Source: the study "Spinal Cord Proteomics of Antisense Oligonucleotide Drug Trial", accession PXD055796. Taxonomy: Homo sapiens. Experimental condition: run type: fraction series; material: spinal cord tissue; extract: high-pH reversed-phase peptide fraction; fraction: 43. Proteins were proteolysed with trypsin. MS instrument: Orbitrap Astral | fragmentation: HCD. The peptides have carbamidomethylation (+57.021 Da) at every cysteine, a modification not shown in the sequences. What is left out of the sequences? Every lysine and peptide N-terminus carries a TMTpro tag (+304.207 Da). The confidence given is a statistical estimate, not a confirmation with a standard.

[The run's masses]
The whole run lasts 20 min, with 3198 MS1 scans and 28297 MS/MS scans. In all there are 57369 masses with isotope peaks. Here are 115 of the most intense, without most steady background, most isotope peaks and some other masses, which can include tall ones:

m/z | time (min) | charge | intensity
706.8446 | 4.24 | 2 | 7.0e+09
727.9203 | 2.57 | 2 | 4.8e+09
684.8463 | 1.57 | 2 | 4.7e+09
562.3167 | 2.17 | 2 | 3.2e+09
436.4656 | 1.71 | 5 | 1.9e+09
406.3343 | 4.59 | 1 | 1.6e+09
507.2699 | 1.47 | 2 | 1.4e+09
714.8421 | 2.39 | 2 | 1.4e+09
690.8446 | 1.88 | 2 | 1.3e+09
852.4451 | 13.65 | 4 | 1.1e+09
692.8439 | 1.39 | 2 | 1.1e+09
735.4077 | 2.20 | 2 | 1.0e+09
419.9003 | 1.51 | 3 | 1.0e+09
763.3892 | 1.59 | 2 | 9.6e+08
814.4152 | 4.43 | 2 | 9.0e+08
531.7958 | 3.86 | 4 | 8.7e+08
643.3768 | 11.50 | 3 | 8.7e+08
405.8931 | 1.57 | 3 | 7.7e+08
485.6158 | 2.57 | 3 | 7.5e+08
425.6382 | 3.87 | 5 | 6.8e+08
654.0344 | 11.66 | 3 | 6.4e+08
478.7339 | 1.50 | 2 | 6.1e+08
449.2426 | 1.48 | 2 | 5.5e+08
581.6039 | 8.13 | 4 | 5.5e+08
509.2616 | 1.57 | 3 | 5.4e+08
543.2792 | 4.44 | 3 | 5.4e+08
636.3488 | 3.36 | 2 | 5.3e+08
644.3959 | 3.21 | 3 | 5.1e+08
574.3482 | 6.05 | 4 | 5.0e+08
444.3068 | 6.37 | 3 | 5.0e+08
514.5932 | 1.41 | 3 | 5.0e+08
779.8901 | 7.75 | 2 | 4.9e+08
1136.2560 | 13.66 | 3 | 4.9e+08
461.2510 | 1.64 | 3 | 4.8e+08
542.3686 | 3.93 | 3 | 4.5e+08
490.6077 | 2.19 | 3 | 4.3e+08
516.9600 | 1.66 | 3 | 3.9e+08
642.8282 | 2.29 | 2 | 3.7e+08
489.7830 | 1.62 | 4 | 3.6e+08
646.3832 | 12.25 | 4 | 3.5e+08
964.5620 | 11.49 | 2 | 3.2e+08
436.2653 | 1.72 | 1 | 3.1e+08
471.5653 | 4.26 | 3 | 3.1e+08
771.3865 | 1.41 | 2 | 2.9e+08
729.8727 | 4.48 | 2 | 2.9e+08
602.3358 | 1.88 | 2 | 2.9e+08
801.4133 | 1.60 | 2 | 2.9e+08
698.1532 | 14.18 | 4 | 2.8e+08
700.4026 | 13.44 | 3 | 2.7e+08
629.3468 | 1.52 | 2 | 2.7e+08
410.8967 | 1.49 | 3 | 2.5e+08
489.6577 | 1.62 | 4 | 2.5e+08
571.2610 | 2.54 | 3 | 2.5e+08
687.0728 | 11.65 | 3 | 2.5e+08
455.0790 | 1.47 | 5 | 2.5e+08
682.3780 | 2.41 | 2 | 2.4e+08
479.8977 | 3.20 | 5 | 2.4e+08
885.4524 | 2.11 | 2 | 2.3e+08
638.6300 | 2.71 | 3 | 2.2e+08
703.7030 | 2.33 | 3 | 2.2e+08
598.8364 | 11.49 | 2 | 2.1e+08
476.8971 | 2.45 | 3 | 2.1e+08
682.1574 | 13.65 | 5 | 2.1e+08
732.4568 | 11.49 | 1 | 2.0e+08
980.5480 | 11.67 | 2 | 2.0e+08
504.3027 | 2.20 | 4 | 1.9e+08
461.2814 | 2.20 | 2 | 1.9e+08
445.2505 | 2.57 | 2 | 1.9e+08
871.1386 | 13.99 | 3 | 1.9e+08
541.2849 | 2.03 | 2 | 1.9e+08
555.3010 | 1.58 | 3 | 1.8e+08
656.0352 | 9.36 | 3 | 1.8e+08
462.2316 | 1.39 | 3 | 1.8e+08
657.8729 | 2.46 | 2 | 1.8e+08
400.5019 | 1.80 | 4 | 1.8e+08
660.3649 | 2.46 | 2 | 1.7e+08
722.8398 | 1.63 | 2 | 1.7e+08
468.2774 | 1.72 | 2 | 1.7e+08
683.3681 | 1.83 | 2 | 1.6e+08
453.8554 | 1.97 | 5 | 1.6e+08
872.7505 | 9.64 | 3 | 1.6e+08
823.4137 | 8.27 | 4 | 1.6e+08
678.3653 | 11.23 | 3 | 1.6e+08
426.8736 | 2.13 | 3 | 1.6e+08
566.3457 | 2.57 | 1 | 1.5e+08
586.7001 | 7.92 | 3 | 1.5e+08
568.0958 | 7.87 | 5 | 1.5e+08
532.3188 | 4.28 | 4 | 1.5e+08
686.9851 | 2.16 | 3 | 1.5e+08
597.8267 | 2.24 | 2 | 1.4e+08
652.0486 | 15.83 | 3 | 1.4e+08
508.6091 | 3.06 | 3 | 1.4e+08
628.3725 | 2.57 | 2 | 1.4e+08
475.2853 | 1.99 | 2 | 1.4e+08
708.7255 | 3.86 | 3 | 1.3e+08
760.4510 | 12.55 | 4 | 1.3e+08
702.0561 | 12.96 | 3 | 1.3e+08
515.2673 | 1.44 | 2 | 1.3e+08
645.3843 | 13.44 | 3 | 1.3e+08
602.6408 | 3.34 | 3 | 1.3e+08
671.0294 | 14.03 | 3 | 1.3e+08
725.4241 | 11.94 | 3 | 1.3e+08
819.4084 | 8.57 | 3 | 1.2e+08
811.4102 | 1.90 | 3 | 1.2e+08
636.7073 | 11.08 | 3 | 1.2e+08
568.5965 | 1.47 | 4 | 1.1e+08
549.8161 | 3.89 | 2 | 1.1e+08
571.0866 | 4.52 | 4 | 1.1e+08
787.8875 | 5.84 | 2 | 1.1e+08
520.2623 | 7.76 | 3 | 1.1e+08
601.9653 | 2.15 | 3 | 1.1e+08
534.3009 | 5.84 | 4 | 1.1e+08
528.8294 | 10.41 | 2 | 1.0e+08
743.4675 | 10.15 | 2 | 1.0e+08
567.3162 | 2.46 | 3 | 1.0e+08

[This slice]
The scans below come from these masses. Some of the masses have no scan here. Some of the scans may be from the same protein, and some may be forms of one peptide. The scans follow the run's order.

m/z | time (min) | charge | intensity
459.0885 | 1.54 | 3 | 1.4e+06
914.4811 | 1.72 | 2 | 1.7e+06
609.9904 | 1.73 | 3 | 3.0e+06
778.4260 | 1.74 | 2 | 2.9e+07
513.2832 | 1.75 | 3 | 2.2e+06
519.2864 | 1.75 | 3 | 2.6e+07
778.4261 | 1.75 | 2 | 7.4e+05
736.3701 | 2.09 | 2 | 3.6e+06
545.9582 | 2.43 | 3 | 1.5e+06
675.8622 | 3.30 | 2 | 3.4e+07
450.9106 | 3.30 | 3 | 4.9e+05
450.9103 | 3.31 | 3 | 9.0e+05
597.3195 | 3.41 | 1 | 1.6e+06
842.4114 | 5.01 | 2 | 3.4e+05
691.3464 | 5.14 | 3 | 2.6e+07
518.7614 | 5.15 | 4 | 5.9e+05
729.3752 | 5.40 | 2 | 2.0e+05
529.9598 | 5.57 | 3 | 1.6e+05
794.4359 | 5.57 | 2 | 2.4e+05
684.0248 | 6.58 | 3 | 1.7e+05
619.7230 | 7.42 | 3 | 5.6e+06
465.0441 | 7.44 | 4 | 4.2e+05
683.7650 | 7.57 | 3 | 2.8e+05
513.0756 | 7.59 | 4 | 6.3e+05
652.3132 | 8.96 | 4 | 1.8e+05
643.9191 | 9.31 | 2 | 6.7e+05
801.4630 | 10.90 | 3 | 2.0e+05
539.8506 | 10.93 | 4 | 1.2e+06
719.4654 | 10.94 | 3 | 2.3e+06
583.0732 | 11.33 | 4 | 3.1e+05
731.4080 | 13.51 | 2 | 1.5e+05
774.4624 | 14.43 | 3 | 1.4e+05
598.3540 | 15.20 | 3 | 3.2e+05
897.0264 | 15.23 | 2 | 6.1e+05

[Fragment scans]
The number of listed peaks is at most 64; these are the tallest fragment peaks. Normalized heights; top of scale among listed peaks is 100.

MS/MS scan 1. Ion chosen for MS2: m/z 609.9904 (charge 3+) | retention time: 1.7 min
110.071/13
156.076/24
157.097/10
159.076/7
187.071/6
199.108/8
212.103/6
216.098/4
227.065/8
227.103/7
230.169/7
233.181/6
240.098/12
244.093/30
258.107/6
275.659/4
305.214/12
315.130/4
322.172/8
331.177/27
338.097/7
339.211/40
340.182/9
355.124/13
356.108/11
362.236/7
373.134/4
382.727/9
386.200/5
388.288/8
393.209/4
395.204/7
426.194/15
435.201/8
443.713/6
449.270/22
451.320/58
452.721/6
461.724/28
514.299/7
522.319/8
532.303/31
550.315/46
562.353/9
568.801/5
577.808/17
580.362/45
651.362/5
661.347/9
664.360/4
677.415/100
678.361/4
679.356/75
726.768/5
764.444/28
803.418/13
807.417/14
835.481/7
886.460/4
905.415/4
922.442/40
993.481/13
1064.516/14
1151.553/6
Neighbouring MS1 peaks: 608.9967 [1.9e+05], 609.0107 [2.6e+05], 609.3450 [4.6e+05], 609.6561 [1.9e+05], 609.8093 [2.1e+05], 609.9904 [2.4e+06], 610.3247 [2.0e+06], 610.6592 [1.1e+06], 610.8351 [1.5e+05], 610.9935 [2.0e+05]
Peaks accounted for: 159.076 -> internal AS, 187.071 -> internal DA, 199.108 -> internal PE-CO, 216.098 -> internal QD-CO, 227.103 -> internal PE, 240.098 -> internal EQ-H2O, 244.093 -> internal QD, 258.107 -> internal EQ, 305.214 -> tag ion, 315.130 -> internal QDA, 339.211 -> y(3)^2, 355.124 -> internal EQD-H2O, 362.236 -> b(1), 373.134 -> internal EQD, 382.727 -> y(4)^2, 449.270 -> b(2), 451.320 -> y(1), 522.319 -> a(3), 532.303 -> b(3)-H2O, 550.315 -> b(3), 562.353 -> y(2)-H2O, 580.362 -> y(2), 651.362 -> a(4), 661.347 -> b(4)-H2O, 677.415 -> y(3), 679.356 -> b(4), 764.444 -> y(4), 807.417 -> b(5), 835.481 -> y(5), 905.415 -> b(6)-NH3, 922.442 -> b(6), 993.481 -> b(7), 1064.516 -> b(8), 1151.553 -> b(9)
Likeliest peptide: GSTEQDAASPEK (confidence 0.99)
Protein: Amyloid beta precursor like protein 1 (APLP1, P51693)

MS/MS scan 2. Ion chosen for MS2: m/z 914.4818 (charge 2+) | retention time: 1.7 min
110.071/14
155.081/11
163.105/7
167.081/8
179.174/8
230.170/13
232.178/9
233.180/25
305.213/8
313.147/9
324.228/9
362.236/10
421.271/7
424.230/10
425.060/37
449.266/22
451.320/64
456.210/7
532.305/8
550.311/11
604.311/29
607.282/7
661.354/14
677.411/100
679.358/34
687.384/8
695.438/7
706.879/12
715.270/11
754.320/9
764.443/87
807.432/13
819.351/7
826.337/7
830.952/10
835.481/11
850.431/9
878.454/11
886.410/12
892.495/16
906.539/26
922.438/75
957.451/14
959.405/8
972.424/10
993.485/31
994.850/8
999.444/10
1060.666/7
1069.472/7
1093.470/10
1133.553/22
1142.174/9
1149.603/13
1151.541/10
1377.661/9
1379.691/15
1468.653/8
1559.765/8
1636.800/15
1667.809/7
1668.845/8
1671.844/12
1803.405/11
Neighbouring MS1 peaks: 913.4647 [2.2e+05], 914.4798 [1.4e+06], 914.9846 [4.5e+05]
Same neutral mass as scan 1, in a different charge state and at about the same time. The peaks in common include scan 1's b(4), b(6), b(7), b(9), y(1), y(3), y(4) and y(5).
Peaks accounted for: 305.213 -> tag ion, 362.236 -> b(1), 421.271 -> a(2), 449.266 -> b(2), 451.320 -> y(1), 532.305 -> b(3)-H2O, 550.311 -> b(3), 661.354 -> b(4)-H2O, 677.411 -> y(3), 679.358 -> b(4), 764.443 -> y(4), 835.481 -> y(5), 922.438 -> b(6), 993.485 -> b(7), 1133.553 -> b(9)-H2O, 1149.603 -> y(8), 1151.541 -> b(9), 1377.661 -> b(11), 1379.691 -> y(10)
Likeliest peptide: GSTEQDAASPEK (confidence 0.99)
Protein: Amyloid beta precursor like protein 1 (APLP1, P51693)

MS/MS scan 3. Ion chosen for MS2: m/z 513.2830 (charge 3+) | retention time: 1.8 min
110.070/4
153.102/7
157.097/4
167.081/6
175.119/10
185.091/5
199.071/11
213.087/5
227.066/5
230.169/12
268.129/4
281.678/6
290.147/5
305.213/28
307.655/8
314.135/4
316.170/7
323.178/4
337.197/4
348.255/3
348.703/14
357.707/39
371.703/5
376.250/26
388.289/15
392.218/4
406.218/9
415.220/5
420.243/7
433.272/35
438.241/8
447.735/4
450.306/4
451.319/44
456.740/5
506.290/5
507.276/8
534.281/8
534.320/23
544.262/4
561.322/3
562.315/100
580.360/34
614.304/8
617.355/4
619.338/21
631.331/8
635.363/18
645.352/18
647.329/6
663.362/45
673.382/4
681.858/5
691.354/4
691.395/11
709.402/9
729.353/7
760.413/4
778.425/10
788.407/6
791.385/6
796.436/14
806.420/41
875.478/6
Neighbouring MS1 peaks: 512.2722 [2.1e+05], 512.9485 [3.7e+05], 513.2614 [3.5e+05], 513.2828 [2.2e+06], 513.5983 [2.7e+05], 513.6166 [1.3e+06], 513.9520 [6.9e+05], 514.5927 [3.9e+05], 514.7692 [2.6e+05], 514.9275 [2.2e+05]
Peaks accounted for: 167.081 -> internal PS[-18.0106], 199.071 -> internal S[-18.0106]E, 268.129 -> internal TPS[-18.0106], 281.678 -> y(2)-H2O^2, 305.213 -> tag ion, 348.255 -> a(1), 376.250 -> b(1), 433.272 -> b(2), 438.241 -> y(5)^2, 451.319 -> y(1), 507.276 -> parent-H2O^3, 534.320 -> a(3), 562.315 -> b(3), 580.360 -> y(2), 635.363 -> a(4), 645.352 -> b(4)-H2O, 663.362 -> b(4), 691.395 -> y(3)-H2O, 709.402 -> y(3), 760.413 -> b(5), 778.425 -> y(4), 875.478 -> y(5)
Likeliest peptide: AGETPS[-18.0106]EEK (confidence 0.75); alternatively AGETPSE[-18.0106]EK (confidence 0.05)
Protein: Neuromodulin (GAP43, P17677), if the peptide is right

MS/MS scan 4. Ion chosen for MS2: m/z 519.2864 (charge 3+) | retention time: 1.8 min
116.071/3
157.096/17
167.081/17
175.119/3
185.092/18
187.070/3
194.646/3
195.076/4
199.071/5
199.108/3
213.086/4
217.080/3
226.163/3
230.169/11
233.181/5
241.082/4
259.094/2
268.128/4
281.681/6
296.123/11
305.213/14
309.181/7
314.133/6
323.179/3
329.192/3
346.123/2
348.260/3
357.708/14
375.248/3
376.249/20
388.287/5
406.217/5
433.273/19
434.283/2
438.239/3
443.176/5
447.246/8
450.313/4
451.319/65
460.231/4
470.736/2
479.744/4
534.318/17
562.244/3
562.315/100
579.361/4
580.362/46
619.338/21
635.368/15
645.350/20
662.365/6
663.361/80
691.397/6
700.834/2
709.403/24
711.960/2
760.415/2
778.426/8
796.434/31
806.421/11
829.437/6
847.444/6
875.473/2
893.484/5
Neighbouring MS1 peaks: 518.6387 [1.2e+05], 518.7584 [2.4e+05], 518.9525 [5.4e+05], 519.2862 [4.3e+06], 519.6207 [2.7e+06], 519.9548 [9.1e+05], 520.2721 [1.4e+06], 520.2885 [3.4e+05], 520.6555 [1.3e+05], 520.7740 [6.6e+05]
Peaks accounted for: 157.096 -> internal PS-CO, 167.081 -> internal PS-H2O, 185.092 -> internal PS, 187.070 -> internal GE, 199.071 -> internal SE-H2O, 199.108 -> internal TP, 217.080 -> internal SE, 226.163 -> y(1)^2, 281.681 -> y(2)-H2O^2, 296.123 -> internal PSE-H2O, 305.213 -> tag ion, 314.133 -> internal PSE, 346.123 -> internal SEE, 348.260 -> a(1), 376.249 -> b(1), 433.273 -> b(2), 438.239 -> y(5)-H2O^2, 443.176 -> internal PSEE, 447.246 -> y(5)^2, 451.319 -> y(1), 534.318 -> a(3), 562.315 -> b(3), 580.362 -> y(2), 635.368 -> a(4), 645.350 -> b(4)-H2O, 663.361 -> b(4), 691.397 -> y(3)-H2O, 709.403 -> y(3), 760.415 -> b(5), 778.426 -> y(4)-H2O, 796.434 -> y(4), 829.437 -> b(6)-H2O, 847.444 -> b(6), 875.473 -> y(5)-H2O, 893.484 -> y(5)
Likeliest peptide: AGETPSEEK (confidence 0.99)
Protein: Neuromodulin (GAP43, P17677)

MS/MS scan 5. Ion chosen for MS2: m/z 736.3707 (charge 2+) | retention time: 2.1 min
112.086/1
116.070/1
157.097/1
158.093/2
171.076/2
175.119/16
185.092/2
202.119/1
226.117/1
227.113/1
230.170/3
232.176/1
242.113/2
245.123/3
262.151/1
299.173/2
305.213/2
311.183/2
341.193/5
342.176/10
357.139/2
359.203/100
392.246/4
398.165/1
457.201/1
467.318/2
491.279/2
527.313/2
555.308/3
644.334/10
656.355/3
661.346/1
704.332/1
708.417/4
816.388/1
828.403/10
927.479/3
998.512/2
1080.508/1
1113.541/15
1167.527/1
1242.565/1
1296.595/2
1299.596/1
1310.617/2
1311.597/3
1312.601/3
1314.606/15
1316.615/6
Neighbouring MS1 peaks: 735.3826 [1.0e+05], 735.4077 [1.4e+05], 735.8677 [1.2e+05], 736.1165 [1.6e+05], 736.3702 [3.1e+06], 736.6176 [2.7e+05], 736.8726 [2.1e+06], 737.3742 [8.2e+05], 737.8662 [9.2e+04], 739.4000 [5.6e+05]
Peaks accounted for: 112.086 -> Imm-R-NH3, 157.097 -> internal PS-CO, 158.093 -> y(1)-NH3, 175.119 -> y(1), 185.092 -> internal PS, 245.123 -> y(2)-NH3, 262.151 -> y(2), 305.213 -> tag ion, 341.193 -> y(3)-H2O, 342.176 -> y(3)-NH3, 359.203 -> y(3), 392.246 -> b(1), 457.201 -> y(4)-NH3, 527.313 -> a(2), 555.308 -> b(2), 644.334 -> y(6), 656.355 -> b(3), 816.388 -> y(8), 828.403 -> b(5), 927.479 -> b(6), 998.512 -> b(7), 1080.508 -> y(10), 1113.541 -> b(8)
Likeliest peptide: SYTGDVADPSR (confidence 0.99)
Protein: Pyruvate carboxylase, mitochondrial (PC, P11498)

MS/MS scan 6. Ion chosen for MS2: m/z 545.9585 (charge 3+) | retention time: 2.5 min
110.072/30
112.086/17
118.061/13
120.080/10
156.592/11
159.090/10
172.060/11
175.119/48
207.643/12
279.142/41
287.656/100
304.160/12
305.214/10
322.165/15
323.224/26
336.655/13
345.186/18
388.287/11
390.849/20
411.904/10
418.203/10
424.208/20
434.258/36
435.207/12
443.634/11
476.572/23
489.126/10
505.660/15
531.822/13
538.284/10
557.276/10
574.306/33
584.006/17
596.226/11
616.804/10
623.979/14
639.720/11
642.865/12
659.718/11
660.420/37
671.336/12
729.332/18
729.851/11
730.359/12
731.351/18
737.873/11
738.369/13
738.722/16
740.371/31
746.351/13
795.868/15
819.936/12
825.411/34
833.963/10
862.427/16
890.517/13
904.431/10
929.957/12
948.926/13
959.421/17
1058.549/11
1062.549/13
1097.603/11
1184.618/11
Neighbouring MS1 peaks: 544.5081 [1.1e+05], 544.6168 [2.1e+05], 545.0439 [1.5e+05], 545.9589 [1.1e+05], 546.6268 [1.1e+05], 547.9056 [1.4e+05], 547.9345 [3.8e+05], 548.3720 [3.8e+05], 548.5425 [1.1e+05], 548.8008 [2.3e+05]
Peaks accounted for: 112.086 -> Imm-R-NH3, 175.119 -> y(1), 279.142 -> y(4)-NH3^2, 287.656 -> y(4)^2, 304.160 -> y(2), 305.214 -> tag ion, 336.655 -> y(5)-NH3^2, 424.208 -> y(7)^2, 434.258 -> b(1), 557.276 -> y(4)-NH3, 574.306 -> y(4), 660.420 -> b(3), 729.332 -> y(6)-NH3, 746.351 -> y(6), 890.517 -> b(5), 959.421 -> y(8)-NH3, 1062.549 -> b(7), 1184.618 -> y(10)-H2O
Likeliest peptide: ELLETGDNRER (confidence 0.99)
Protein: Proenkephalin-A (PENK, P01210)

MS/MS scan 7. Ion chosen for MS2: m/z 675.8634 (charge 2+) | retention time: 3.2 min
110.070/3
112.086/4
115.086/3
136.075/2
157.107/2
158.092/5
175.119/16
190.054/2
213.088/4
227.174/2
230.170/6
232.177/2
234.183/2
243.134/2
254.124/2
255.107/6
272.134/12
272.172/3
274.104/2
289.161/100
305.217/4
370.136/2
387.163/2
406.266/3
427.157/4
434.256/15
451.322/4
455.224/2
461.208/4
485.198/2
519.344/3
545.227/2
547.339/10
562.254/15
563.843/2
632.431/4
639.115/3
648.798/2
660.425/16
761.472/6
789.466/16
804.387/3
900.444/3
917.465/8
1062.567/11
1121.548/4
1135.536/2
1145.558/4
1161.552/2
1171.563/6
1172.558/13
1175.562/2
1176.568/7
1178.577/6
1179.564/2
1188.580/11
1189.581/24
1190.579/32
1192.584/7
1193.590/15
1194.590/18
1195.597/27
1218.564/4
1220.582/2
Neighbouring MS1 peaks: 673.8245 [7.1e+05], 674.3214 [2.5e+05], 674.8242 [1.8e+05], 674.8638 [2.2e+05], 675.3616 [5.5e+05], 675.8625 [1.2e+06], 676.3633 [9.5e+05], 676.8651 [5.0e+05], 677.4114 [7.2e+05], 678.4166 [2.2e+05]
Compared with scan 6, this peptide measures about 285.14 Da lighter. The peaks in common include that scan's b(1), b(3), b(7) and y(1). Moved by the same mass: scan 6's y(4) to 289.161 (y(2) here), y(6) to 461.208 (y(4) here).
Peaks accounted for: 112.086 -> Imm-R-NH3, 157.107 -> y(1)-H2O, 158.092 -> y(1)-NH3, 175.119 -> y(1), 227.174 -> internal LL, 243.134 -> internal LE, 272.134 -> y(2)-NH3, 274.104 -> internal TGD, 289.161 -> y(2), 387.163 -> y(3)-NH3, 434.256 -> b(1), 461.208 -> y(4), 519.344 -> a(2), 545.227 -> y(5)-NH3, 547.339 -> b(2), 562.254 -> y(5), 632.431 -> a(3), 660.425 -> b(3), 761.472 -> a(4), 789.466 -> b(4), 804.387 -> y(7), 900.444 -> y(8)-NH3, 917.465 -> y(8), 1062.567 -> b(7)
Likeliest peptide: ELLETGDNR (confidence 0.99)
Protein: Proenkephalin-A (PENK, P01210)

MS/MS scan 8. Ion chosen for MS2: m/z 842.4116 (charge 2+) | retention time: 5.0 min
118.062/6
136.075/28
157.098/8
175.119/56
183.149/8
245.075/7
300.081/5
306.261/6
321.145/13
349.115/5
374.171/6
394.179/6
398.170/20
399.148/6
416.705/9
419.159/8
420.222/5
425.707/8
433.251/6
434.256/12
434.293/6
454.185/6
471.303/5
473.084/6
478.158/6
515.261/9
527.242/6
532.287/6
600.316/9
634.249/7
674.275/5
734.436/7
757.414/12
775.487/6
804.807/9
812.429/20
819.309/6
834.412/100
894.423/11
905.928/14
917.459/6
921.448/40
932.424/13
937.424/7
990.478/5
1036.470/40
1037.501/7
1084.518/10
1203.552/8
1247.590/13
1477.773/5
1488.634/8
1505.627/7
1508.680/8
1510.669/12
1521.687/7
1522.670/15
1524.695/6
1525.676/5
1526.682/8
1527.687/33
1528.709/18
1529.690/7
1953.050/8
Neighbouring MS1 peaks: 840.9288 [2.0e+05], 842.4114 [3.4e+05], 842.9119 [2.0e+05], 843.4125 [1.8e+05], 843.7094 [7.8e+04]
Peaks accounted for: 136.075 -> Imm-Y, 175.119 -> y(1), 398.170 -> internal AYY, 420.222 -> y(3)-NH3, 434.256 -> b(1), 600.316 -> y(4), 834.412 -> y(6), 921.448 -> b(6), 932.424 -> y(7)-NH3, 1036.470 -> y(8), 1084.518 -> b(7), 1247.590 -> b(8)
Likeliest peptide: EVDSDAYYVYR (confidence 0.98)
Protein: Platelet-derived growth factor receptor beta (PDGFRB, P09619)

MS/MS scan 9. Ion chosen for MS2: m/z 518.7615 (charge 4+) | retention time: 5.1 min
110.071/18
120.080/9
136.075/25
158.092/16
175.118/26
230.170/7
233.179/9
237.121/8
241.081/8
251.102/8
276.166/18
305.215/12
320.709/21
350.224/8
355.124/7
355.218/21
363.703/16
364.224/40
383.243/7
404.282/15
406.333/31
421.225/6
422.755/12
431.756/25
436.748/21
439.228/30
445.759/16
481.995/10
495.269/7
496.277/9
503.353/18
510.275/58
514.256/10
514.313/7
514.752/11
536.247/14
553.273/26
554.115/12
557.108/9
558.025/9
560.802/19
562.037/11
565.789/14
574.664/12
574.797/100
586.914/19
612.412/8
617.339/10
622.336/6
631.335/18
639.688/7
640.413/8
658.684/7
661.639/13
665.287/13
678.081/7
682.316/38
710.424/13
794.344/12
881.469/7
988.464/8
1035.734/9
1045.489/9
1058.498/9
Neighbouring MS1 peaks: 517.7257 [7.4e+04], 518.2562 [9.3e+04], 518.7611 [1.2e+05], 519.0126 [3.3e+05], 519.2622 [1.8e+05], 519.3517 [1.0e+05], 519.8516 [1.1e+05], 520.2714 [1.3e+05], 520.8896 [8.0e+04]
Peaks accounted for: 110.071 -> Imm-H, 136.075 -> Imm-Y, 158.092 -> y(1)-NH3, 175.118 -> y(1), 251.102 -> internal SY, 276.166 -> y(2), 305.215 -> tag ion, 320.709 -> b(3)^2, 355.218 -> b(4)-H2O^2, 364.224 -> b(4)^2, 404.282 -> b(1), 421.225 -> y(3)-H2O, 436.748 -> b(5)-H2O^2, 439.228 -> y(3), 445.759 -> b(5)^2, 503.353 -> b(2), 510.275 -> b(6)^2, 514.256 -> parent-H2O^4, 536.247 -> y(4)-NH3, 553.273 -> y(4), 565.789 -> b(7)-H2O^2, 574.797 -> b(7)^2, 612.412 -> a(3), 622.336 -> b(8)-H2O^2, 631.335 -> b(8)^2, 640.413 -> b(3), 665.287 -> y(5)-NH3, 682.316 -> y(5), 794.344 -> y(6)-NH3
Likeliest peptide: VVHSYEELEENYTR (confidence 0.99)
Protein: Pyruvate carboxylase, mitochondrial (PC, P11498)

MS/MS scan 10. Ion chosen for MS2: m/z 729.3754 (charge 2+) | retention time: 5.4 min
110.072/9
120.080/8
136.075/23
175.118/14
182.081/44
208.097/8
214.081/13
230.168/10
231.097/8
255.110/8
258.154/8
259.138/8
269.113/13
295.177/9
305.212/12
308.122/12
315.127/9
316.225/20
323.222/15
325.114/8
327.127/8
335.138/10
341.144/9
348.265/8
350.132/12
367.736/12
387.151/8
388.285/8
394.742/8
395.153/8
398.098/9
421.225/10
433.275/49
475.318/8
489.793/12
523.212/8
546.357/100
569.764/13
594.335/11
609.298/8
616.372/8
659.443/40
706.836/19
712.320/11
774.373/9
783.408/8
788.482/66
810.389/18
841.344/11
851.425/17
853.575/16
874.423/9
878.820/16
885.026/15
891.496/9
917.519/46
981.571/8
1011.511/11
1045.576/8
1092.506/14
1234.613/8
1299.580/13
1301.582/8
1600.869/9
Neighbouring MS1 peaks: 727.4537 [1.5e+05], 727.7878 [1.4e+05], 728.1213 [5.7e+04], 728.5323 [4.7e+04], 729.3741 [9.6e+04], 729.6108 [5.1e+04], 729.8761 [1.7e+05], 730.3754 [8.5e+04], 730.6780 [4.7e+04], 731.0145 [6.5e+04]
Peaks accounted for: 136.075 -> Imm-Y, 182.081 -> y(1), 269.113 -> y(2), 305.212 -> tag ion, 308.122 -> y(3)-H2O, 387.151 -> internal EEQ, 395.153 -> y(4)-H2O, 433.275 -> b(1), 523.212 -> y(5)-H2O, 546.357 -> b(2), 659.443 -> b(3), 788.482 -> b(4), 917.519 -> b(5), 1045.576 -> b(6)
Likeliest peptide: QIIEEQSGSY (confidence 0.99)
Protein: Disks large homolog 1 (DLG1, Q12959)

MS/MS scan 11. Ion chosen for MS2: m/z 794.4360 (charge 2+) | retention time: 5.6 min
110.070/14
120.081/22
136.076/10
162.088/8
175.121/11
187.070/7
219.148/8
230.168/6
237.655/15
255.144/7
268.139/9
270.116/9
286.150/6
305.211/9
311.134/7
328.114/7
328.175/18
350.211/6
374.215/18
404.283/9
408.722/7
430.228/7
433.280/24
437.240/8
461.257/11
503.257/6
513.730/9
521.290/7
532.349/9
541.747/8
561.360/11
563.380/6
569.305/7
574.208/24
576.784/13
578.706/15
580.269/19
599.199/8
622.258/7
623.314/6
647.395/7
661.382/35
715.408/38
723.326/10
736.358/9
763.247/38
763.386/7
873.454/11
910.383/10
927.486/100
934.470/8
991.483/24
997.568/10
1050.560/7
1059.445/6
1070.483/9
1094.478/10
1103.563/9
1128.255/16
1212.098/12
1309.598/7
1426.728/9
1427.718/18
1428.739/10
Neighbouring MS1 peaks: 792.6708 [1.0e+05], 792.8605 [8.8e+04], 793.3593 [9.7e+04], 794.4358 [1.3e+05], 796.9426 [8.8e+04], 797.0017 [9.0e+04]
Peaks accounted for: 175.121 -> y(1), 286.150 -> y(2)-NH3, 305.211 -> tag ion, 328.114 -> internal DPD, 374.215 -> y(3), 503.257 -> y(4), 569.305 -> y(10)-H2O^2, 661.382 -> b(3), 715.408 -> y(6), 873.454 -> b(5), 927.486 -> y(8)
Likeliest peptide: QLDPDLVEAQR (confidence 0.99)
Protein: Deubiquitinating protein VCPIP1 (VCPIP1, Q96JH7)

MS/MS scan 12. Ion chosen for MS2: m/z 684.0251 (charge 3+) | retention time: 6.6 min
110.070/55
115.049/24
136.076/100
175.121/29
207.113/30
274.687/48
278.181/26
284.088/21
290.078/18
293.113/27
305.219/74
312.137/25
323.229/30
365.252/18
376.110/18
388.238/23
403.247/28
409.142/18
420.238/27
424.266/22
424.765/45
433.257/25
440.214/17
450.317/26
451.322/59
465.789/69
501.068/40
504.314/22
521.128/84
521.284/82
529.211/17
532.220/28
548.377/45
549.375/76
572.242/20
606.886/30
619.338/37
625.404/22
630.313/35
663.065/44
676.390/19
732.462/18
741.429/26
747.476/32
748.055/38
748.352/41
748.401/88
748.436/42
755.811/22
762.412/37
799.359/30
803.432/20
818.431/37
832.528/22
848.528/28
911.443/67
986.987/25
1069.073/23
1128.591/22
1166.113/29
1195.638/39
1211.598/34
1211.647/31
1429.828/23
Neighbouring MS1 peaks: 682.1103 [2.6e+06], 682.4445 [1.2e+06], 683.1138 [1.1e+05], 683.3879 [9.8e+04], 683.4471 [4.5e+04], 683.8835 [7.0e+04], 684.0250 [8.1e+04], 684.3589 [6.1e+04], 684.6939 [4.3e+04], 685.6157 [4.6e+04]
Peaks accounted for: 136.076 -> Imm-Y, 274.687 -> y(2)^2, 451.322 -> y(1), 548.377 -> y(2), 619.338 -> b(3), 911.443 -> b(5)
Likeliest peptide: EQGYEAYEDLPK (confidence 0.90)
Protein: Arf-GAP with dual PH domain-containing protein 2 (ADAP2, Q9NPF8)

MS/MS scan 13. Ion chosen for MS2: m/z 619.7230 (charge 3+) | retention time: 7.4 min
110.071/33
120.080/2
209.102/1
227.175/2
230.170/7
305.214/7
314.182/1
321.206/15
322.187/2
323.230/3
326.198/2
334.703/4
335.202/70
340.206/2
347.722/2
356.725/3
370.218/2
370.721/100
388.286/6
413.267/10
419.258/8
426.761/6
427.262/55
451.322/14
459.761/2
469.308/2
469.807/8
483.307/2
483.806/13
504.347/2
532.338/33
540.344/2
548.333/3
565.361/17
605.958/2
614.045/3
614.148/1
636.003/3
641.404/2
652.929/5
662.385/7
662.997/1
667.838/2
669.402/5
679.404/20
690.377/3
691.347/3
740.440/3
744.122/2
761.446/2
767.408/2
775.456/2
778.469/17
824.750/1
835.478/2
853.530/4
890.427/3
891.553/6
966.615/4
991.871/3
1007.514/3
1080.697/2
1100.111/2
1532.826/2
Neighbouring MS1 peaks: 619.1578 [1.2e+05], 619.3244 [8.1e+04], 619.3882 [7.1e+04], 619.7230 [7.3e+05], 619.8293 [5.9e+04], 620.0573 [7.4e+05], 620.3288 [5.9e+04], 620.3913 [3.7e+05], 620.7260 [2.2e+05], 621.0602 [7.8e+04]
Peaks accounted for: 110.071 -> Imm-H, 209.102 -> internal HA, 227.175 -> internal LI, 305.214 -> tag ion, 322.187 -> internal LHA, 326.198 -> b(3)-H2O^2, 335.202 -> b(3)^2, 340.206 -> y(3)^2, 370.721 -> b(4)^2, 419.258 -> b(1), 427.262 -> b(5)^2, 451.322 -> y(1), 483.806 -> b(6)^2, 504.347 -> a(2), 532.338 -> b(2), 540.344 -> b(7)^2, 548.333 -> y(2)-NH3, 565.361 -> y(2), 614.045 -> parent-NH3^3, 641.404 -> a(3), 662.385 -> y(3)-NH3, 669.402 -> b(3), 679.404 -> y(3), 740.440 -> b(4), 761.446 -> y(4)-NH3, 778.469 -> y(4), 853.530 -> b(5), 891.553 -> y(5), 966.615 -> b(6)
Likeliest peptide: NLHALILVNNK (confidence 0.99)
Protein: Decorin (DCN, P07585)

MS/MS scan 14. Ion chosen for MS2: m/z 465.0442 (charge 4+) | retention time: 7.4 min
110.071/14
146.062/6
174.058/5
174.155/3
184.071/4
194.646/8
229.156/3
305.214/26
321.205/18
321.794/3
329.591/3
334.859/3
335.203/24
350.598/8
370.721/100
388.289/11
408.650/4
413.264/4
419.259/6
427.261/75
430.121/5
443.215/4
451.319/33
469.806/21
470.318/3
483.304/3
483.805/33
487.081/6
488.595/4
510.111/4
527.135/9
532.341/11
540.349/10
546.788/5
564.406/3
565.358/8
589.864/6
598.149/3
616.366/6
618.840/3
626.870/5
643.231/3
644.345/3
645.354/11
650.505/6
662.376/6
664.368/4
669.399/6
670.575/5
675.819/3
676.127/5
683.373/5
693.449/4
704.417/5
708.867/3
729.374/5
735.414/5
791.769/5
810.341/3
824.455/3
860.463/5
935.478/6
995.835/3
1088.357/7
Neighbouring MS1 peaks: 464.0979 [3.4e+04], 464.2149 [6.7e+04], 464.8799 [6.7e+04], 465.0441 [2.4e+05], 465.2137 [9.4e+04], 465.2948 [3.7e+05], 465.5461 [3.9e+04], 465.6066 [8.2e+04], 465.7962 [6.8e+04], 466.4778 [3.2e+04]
The same neutral mass as scan 13, at another charge and at about the same time. Recurring here: scan 13's b(3), b(3)^2, b(4)^2, b(5)^2, b(6)^2, b(7)^2, y(1) and y(2).
Peaks accounted for: 110.071 -> Imm-H, 305.214 -> tag ion, 335.203 -> b(3)^2, 370.721 -> b(4)^2, 419.259 -> b(1), 427.261 -> b(5)^2, 451.319 -> y(1), 483.805 -> b(6)^2, 532.341 -> b(2), 540.349 -> b(7)^2, 565.358 -> y(2), 662.376 -> y(3)-NH3, 669.399 -> b(3)
Likeliest peptide: NLHALILVNNK (confidence 0.99)
Protein: Decorin (DCN, P07585)

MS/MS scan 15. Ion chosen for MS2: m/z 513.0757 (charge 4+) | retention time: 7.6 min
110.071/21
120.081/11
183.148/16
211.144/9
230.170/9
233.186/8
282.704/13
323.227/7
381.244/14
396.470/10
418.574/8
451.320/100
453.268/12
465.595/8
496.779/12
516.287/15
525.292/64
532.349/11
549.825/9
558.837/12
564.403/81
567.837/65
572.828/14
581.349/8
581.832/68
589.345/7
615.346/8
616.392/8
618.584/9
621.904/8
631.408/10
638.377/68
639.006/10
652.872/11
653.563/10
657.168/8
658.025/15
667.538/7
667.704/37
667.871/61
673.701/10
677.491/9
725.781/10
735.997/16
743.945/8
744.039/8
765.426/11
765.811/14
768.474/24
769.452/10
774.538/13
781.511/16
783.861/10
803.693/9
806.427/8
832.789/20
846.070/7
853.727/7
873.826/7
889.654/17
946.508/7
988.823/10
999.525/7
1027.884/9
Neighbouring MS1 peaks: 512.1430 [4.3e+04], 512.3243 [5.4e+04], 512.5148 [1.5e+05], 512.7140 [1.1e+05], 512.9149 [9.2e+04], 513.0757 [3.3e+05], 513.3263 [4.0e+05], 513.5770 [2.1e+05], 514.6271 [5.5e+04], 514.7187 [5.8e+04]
Peaks accounted for: 110.071 -> Imm-H, 183.148 -> internal LP-CO, 211.144 -> internal LP, 282.704 -> y(2)^2, 451.320 -> y(1), 453.268 -> b(6)^2, 496.779 -> b(7)^2, 516.287 -> b(8)-H2O^2, 525.292 -> b(8)^2, 532.349 -> b(3), 564.403 -> y(2), 572.828 -> b(9)-H2O^2, 581.832 -> b(9)^2, 631.408 -> b(4), 638.377 -> b(10)^2, 677.491 -> y(3), 768.474 -> b(5), 774.538 -> y(4)
Likeliest peptide: GLGVHHSGILPILK (confidence 0.99)
Protein: Superkiller complex protein 2 (SKIC2, Q15477)

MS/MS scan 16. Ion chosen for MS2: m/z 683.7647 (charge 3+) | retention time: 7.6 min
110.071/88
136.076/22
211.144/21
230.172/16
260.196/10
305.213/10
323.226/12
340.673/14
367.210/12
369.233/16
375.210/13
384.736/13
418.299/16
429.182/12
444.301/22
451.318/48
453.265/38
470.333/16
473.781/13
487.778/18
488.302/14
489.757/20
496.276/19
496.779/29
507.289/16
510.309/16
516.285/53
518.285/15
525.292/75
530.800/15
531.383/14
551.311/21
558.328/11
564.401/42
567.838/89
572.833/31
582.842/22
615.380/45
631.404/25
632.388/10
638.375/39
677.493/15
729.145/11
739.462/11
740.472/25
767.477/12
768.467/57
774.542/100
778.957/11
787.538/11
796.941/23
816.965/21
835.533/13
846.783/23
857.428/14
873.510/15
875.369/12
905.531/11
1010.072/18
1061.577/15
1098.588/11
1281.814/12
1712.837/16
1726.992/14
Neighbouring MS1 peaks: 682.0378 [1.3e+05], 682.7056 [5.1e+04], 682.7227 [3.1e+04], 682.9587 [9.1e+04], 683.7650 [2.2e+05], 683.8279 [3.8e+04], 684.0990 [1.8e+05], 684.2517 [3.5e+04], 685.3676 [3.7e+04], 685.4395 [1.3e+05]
The same neutral mass as scan 15, at another charge and at about the same time. Shared peaks include that scan's b(5), b(6)^2, b(7)^2, b(8)^2, b(10)^2, y(1), y(2) and y(4).
Peaks accounted for: 110.071 -> Imm-H, 211.144 -> internal LP, 305.213 -> tag ion, 384.736 -> b(5)^2, 451.318 -> y(1), 453.265 -> b(6)^2, 487.778 -> b(7)-H2O^2, 496.779 -> b(7)^2, 516.285 -> b(8)-H2O^2, 525.292 -> b(8)^2, 564.401 -> y(2), 572.833 -> b(9)-H2O^2, 631.404 -> b(4), 638.375 -> b(10)^2, 740.472 -> a(5), 768.467 -> b(5), 774.542 -> y(4), 905.531 -> b(6), 1281.814 -> y(9)
Likeliest peptide: GLGVHHSGILPILK (confidence 0.98)
Protein: Superkiller complex protein 2 (SKIC2, Q15477)

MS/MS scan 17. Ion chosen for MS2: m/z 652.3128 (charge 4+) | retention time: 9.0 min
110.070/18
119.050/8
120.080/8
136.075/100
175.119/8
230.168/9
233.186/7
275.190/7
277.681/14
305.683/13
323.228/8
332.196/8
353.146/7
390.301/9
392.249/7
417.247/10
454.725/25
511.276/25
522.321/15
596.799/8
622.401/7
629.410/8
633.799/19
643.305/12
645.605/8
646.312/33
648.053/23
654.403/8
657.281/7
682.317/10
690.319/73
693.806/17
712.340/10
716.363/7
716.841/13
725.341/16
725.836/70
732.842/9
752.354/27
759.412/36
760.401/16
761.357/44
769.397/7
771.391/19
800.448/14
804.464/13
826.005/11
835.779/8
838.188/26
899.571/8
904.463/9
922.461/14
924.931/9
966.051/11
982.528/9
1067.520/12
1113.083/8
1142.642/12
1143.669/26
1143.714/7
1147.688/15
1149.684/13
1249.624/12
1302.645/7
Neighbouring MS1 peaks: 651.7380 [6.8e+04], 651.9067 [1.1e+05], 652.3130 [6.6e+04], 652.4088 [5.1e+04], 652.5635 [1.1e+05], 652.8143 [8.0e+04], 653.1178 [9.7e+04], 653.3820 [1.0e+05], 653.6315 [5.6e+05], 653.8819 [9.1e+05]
Peaks accounted for: 110.070 -> Imm-H, 136.075 -> Imm-Y, 175.119 -> y(1), 392.249 -> b(1), 417.247 -> y(3), 454.725 -> b(5)^2, 511.276 -> b(6)^2, 646.312 -> y(5), 648.053 -> parent-NH3^4, 690.319 -> b(9)^2, 716.841 -> b(10)-H2O^2, 725.836 -> b(10)^2, 752.354 -> b(11)-H2O^2, 759.412 -> y(6), 761.357 -> b(11)^2, 771.391 -> b(4), 904.463 -> y(7)-H2O, 922.461 -> y(7), 1067.520 -> y(8)-H2O
Likeliest peptide: SSEYHLEDNAAYYLNDLER (confidence 0.99)
Protein: Guanine nucleotide-binding protein G(z) subunit alpha (GNAZ, P19086)

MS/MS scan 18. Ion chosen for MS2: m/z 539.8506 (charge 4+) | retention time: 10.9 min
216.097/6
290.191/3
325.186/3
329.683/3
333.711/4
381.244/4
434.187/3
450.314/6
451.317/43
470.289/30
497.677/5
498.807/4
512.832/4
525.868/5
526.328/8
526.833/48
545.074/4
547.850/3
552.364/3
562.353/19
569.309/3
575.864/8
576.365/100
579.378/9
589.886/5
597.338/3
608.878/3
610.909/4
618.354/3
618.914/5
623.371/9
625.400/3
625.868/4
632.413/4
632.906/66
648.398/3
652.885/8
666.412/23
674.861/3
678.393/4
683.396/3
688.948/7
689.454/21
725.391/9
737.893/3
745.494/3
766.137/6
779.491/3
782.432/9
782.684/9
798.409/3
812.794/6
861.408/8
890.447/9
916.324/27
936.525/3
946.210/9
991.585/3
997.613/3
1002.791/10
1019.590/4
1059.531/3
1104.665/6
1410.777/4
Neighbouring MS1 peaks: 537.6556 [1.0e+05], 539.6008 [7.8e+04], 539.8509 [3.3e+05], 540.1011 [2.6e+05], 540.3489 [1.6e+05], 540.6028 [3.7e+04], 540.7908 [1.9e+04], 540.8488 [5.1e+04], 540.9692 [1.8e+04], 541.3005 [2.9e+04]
Peaks accounted for: 216.097 -> internal SQ, 290.191 -> y(2)^2, 333.711 -> y(3)^2, 381.244 -> y(4)-H2O^2, 451.317 -> y(1), 470.289 -> b(3)^2, 526.833 -> b(4)^2, 562.353 -> y(2)-NH3, 576.365 -> b(5)^2, 579.378 -> y(2), 632.906 -> b(6)^2, 648.398 -> y(3)-H2O, 666.412 -> y(3), 689.454 -> b(7)^2, 779.491 -> y(4)
Likeliest peptide: KSDIVLLLSQK (confidence 0.99)
Protein: Tyrosine-protein kinase Fer (FER, P16591)

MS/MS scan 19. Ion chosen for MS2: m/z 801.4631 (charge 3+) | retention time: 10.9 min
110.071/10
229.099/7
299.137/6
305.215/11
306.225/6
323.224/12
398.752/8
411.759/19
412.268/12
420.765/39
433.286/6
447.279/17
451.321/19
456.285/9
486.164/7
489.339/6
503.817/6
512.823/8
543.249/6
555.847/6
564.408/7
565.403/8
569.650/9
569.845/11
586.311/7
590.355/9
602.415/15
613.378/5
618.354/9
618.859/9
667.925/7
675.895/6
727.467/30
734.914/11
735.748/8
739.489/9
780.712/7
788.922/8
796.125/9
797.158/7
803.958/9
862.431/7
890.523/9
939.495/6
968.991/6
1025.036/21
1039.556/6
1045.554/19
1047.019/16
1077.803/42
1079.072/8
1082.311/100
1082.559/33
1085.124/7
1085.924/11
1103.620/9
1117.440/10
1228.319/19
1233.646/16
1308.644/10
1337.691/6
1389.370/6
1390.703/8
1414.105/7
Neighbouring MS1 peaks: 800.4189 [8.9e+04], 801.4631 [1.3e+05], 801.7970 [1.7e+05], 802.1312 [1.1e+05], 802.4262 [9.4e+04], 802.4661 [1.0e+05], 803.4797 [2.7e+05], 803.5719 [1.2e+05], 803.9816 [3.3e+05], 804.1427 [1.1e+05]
Peaks accounted for: 110.071 -> Imm-H, 305.215 -> tag ion, 411.759 -> b(5)-H2O^2, 420.765 -> b(5)^2, 447.279 -> b(6)-H2O^2, 451.321 -> y(1), 456.285 -> b(6)^2, 489.339 -> b(2), 503.817 -> b(7)-H2O^2, 512.823 -> b(7)^2, 564.408 -> y(2), 569.845 -> b(8)^2, 602.415 -> b(3), 618.354 -> b(9)-NH3^2, 618.859 -> b(9)-NH3^2+i, 727.467 -> y(3), 739.489 -> b(4), 890.523 -> y(4)
Likeliest peptide: IALHTALNNPYYYLK (confidence 0.99)
Protein: Origin recognition complex subunit 3 (ORC3, Q9UBD5)

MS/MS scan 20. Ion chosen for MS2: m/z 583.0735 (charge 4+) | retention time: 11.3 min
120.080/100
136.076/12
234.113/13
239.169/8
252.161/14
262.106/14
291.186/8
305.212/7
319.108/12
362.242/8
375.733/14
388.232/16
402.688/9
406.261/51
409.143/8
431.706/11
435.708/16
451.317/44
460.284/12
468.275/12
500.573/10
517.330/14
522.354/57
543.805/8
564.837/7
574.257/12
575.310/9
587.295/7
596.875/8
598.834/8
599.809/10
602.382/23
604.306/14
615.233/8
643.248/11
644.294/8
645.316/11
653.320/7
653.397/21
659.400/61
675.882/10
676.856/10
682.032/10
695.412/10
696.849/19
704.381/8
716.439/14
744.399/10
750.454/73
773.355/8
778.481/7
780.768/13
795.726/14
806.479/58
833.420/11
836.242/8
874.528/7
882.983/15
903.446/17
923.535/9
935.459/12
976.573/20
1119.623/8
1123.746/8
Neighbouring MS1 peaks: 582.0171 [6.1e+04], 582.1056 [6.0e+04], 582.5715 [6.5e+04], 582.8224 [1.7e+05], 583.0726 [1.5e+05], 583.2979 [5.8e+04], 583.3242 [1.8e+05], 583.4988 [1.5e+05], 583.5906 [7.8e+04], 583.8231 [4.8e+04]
Peaks accounted for: 120.080 -> Imm-F, 305.212 -> tag ion, 319.108 -> internal GNM[+15.9949], 375.733 -> y(4)^2, 406.261 -> b(1), 451.317 -> y(1), 522.354 -> y(2), 602.382 -> b(3), 653.397 -> y(3), 659.400 -> b(4), 676.856 -> y(10)^2, 696.849 -> y(11)-NH3^2, 750.454 -> y(4), 778.481 -> a(5), 806.479 -> b(5), 976.573 -> b(7)
Likeliest peptide: TPVGFIGLGNM[+15.9949]GNPMAK selected as M+1 (confidence 0.99)
Protein: 3-hydroxyisobutyrate dehydrogenase, mitochondrial (HIBADH, P31937)

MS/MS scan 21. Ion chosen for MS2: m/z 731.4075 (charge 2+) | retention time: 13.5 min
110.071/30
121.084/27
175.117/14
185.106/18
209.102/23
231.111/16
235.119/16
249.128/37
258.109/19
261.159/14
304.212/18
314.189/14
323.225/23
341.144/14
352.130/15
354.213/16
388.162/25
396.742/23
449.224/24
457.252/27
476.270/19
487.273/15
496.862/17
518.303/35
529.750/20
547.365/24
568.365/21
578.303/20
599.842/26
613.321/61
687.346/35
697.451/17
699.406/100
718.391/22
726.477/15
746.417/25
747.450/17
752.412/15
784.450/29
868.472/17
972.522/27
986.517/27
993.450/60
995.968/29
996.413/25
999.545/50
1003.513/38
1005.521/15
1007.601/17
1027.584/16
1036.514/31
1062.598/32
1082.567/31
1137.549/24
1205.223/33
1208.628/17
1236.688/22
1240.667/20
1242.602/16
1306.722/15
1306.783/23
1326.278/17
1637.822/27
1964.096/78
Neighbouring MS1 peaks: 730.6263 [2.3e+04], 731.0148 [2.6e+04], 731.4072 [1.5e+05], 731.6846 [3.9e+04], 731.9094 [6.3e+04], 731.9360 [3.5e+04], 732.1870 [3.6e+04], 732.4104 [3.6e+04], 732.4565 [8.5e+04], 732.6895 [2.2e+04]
Peaks accounted for: 175.117 -> y(1), 699.406 -> parent-CH4SO^2, 746.417 -> y(6)-CH4SO, 1027.584 -> b(6)
Likeliest peptide: SFILDFM[+15.9949]LR (confidence 0.80); alternatively SFLLDFM[+15.9949]LR (confidence 0.10)
Protein: Atlastin-3 (ATL3, Q6DD88) (or a close relative)

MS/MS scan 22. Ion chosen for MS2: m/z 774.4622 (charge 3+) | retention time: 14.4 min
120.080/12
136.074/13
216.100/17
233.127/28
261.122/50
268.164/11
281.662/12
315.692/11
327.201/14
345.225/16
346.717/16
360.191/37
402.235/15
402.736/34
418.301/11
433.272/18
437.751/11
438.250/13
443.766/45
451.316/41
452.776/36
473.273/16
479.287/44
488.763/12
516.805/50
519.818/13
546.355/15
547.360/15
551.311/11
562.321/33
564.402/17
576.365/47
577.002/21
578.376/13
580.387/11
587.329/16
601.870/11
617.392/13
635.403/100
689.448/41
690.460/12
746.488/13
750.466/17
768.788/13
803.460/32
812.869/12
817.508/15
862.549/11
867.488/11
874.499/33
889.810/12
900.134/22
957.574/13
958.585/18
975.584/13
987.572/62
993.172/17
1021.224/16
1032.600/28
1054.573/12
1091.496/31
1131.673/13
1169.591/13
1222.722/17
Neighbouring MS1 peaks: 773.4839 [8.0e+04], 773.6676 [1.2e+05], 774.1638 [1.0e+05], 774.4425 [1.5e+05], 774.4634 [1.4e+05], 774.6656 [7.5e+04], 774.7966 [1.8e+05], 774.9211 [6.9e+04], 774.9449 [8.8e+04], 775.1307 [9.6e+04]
Peaks accounted for: 136.074 -> Imm-Y, 327.201 -> internal VLN, 360.191 -> internal PYV, 451.316 -> y(1), 473.273 -> internal IPYV, 562.321 -> b(2), 617.392 -> y(3)-H2O, 635.403 -> y(3), 768.788 -> parent-NH3^3, 803.460 -> b(4), 862.549 -> y(5), 874.499 -> b(5), 987.572 -> b(6)
Likeliest peptide: EQLQALIPYVLNPSK (confidence 0.99)
Protein: Atlastin-3 (ATL3, Q6DD88)

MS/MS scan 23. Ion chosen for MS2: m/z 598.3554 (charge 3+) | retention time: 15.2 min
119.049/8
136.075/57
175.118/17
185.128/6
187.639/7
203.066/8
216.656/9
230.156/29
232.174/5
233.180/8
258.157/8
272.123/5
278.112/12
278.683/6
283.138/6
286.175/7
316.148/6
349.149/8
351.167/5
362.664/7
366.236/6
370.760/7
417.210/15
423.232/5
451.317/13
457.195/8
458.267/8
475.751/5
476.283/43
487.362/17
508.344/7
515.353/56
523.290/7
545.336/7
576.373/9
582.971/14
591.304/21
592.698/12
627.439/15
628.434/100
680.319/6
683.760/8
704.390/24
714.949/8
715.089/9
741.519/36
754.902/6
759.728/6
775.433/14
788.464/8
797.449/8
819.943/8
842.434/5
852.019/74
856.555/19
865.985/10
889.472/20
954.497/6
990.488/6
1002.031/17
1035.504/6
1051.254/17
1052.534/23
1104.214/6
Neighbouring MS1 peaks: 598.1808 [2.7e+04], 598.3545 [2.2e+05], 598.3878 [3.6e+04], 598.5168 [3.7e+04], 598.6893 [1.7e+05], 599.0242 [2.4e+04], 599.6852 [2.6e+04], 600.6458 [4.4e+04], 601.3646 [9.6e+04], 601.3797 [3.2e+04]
Peaks accounted for: 136.075 -> Imm-Y, 175.118 -> y(1), 185.128 -> internal AI, 203.066 -> internal DS, 258.157 -> y(2)-H2O, 278.112 -> internal YN, 316.148 -> internal IDS, 349.149 -> internal YNA, 458.267 -> y(4)-H2O, 476.283 -> y(4), 487.362 -> a(2), 515.353 -> b(2), 591.304 -> y(5), 628.434 -> b(3), 704.390 -> y(6), 741.519 -> b(4), 775.433 -> y(7), 889.472 -> y(8), 1035.504 -> y(9)-NH3, 1052.534 -> y(9)
Likeliest peptide: PLIIYNAIDSLTR (confidence 0.99)
Protein: Guanine nucleotide-binding protein G(z) subunit alpha (GNAZ, P19086)

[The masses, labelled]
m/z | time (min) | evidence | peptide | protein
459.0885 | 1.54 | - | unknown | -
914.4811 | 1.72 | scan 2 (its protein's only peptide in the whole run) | GSTEQDAASPEK | APLP1 (rests on one peptide)
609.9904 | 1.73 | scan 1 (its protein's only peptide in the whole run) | GSTEQDAASPEK | APLP1 (rests on one peptide)
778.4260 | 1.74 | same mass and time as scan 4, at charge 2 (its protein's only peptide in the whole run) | AGETPSEEK | GAP43 (rests on one peptide)
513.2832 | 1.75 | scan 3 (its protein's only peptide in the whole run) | AGETPS[-18.0106]EEK (uncertain) | GAP43, if the peptide is right (rests on one peptide)
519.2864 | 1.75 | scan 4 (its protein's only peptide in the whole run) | AGETPSEEK | GAP43 (rests on one peptide)
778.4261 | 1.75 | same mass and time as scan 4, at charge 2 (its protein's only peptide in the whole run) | AGETPSEEK | GAP43 (rests on one peptide)
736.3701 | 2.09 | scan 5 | SYTGDVADPSR | PC
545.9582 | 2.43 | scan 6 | ELLETGDNRER | PENK
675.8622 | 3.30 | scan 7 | ELLETGDNR | PENK
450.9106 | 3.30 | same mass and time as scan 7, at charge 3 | ELLETGDNR | PENK
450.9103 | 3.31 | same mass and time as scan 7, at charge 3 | ELLETGDNR | PENK
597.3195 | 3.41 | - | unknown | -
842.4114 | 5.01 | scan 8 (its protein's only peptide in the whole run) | EVDSDAYYVYR | PDGFRB (rests on one peptide)
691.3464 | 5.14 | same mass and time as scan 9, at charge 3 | VVHSYEELEENYTR | PC
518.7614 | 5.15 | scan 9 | VVHSYEELEENYTR | PC
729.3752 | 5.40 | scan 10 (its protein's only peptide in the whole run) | QIIEEQSGSY | DLG1 (rests on one peptide)
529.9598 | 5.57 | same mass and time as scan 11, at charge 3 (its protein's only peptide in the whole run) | QLDPDLVEAQR | VCPIP1 (rests on one peptide)
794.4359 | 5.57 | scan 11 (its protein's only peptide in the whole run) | QLDPDLVEAQR | VCPIP1 (rests on one peptide)
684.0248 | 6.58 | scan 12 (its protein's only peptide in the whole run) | EQGYEAYEDLPK | ADAP2 (rests on one peptide)
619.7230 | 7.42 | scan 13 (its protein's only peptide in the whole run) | NLHALILVNNK | DCN (rests on one peptide)
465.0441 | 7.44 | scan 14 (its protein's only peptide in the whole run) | NLHALILVNNK | DCN (rests on one peptide)
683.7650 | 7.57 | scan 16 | GLGVHHSGILPILK | SKIC2
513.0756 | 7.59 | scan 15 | GLGVHHSGILPILK | SKIC2
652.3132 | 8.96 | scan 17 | SSEYHLEDNAAYYLNDLER | GNAZ
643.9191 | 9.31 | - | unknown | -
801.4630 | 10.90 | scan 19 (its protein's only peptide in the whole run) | IALHTALNNPYYYLK | ORC3 (rests on one peptide)
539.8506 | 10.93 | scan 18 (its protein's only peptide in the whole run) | KSDIVLLLSQK | FER (rests on one peptide)
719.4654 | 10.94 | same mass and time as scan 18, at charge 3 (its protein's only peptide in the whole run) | KSDIVLLLSQK | FER (rests on one peptide)
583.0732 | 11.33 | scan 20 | TPVGFIGLGNM[+15.9949]GNPMAK selected as M+1 | HIBADH
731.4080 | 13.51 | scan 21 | SFILDFM[+15.9949]LR (I or L uncertain) | ATL3 (or a close relative)
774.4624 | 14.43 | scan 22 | EQLQALIPYVLNPSK | ATL3
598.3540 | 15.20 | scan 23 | PLIIYNAIDSLTR | GNAZ
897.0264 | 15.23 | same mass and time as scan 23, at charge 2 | PLIIYNAIDSLTR | GNAZ

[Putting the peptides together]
- Scans 5 and 9: 2 peptides of Pyruvate carboxylase, mitochondrial (PC, P11498). These scans cover residues 206-219 and 705-715 of its 1178 residues.
- Scans 6 and 7: 2 peptides of Proenkephalin-A (PENK, P01210). These scans cover residues 159-169 of its 267 residues.
- Scans 17 and 23: 2 peptides of Guanine nucleotide-binding protein G(z) subunit alpha (GNAZ, P19086). These scans cover residues 71-83 and 144-162 of its 355 residues.
- Scans 21 and 22: 2 peptides of Atlastin-3 (ATL3, Q6DD88). These scans cover residues 74-82 and 291-305 of its 541 residues. 1 of the peptides could also come from a close relative.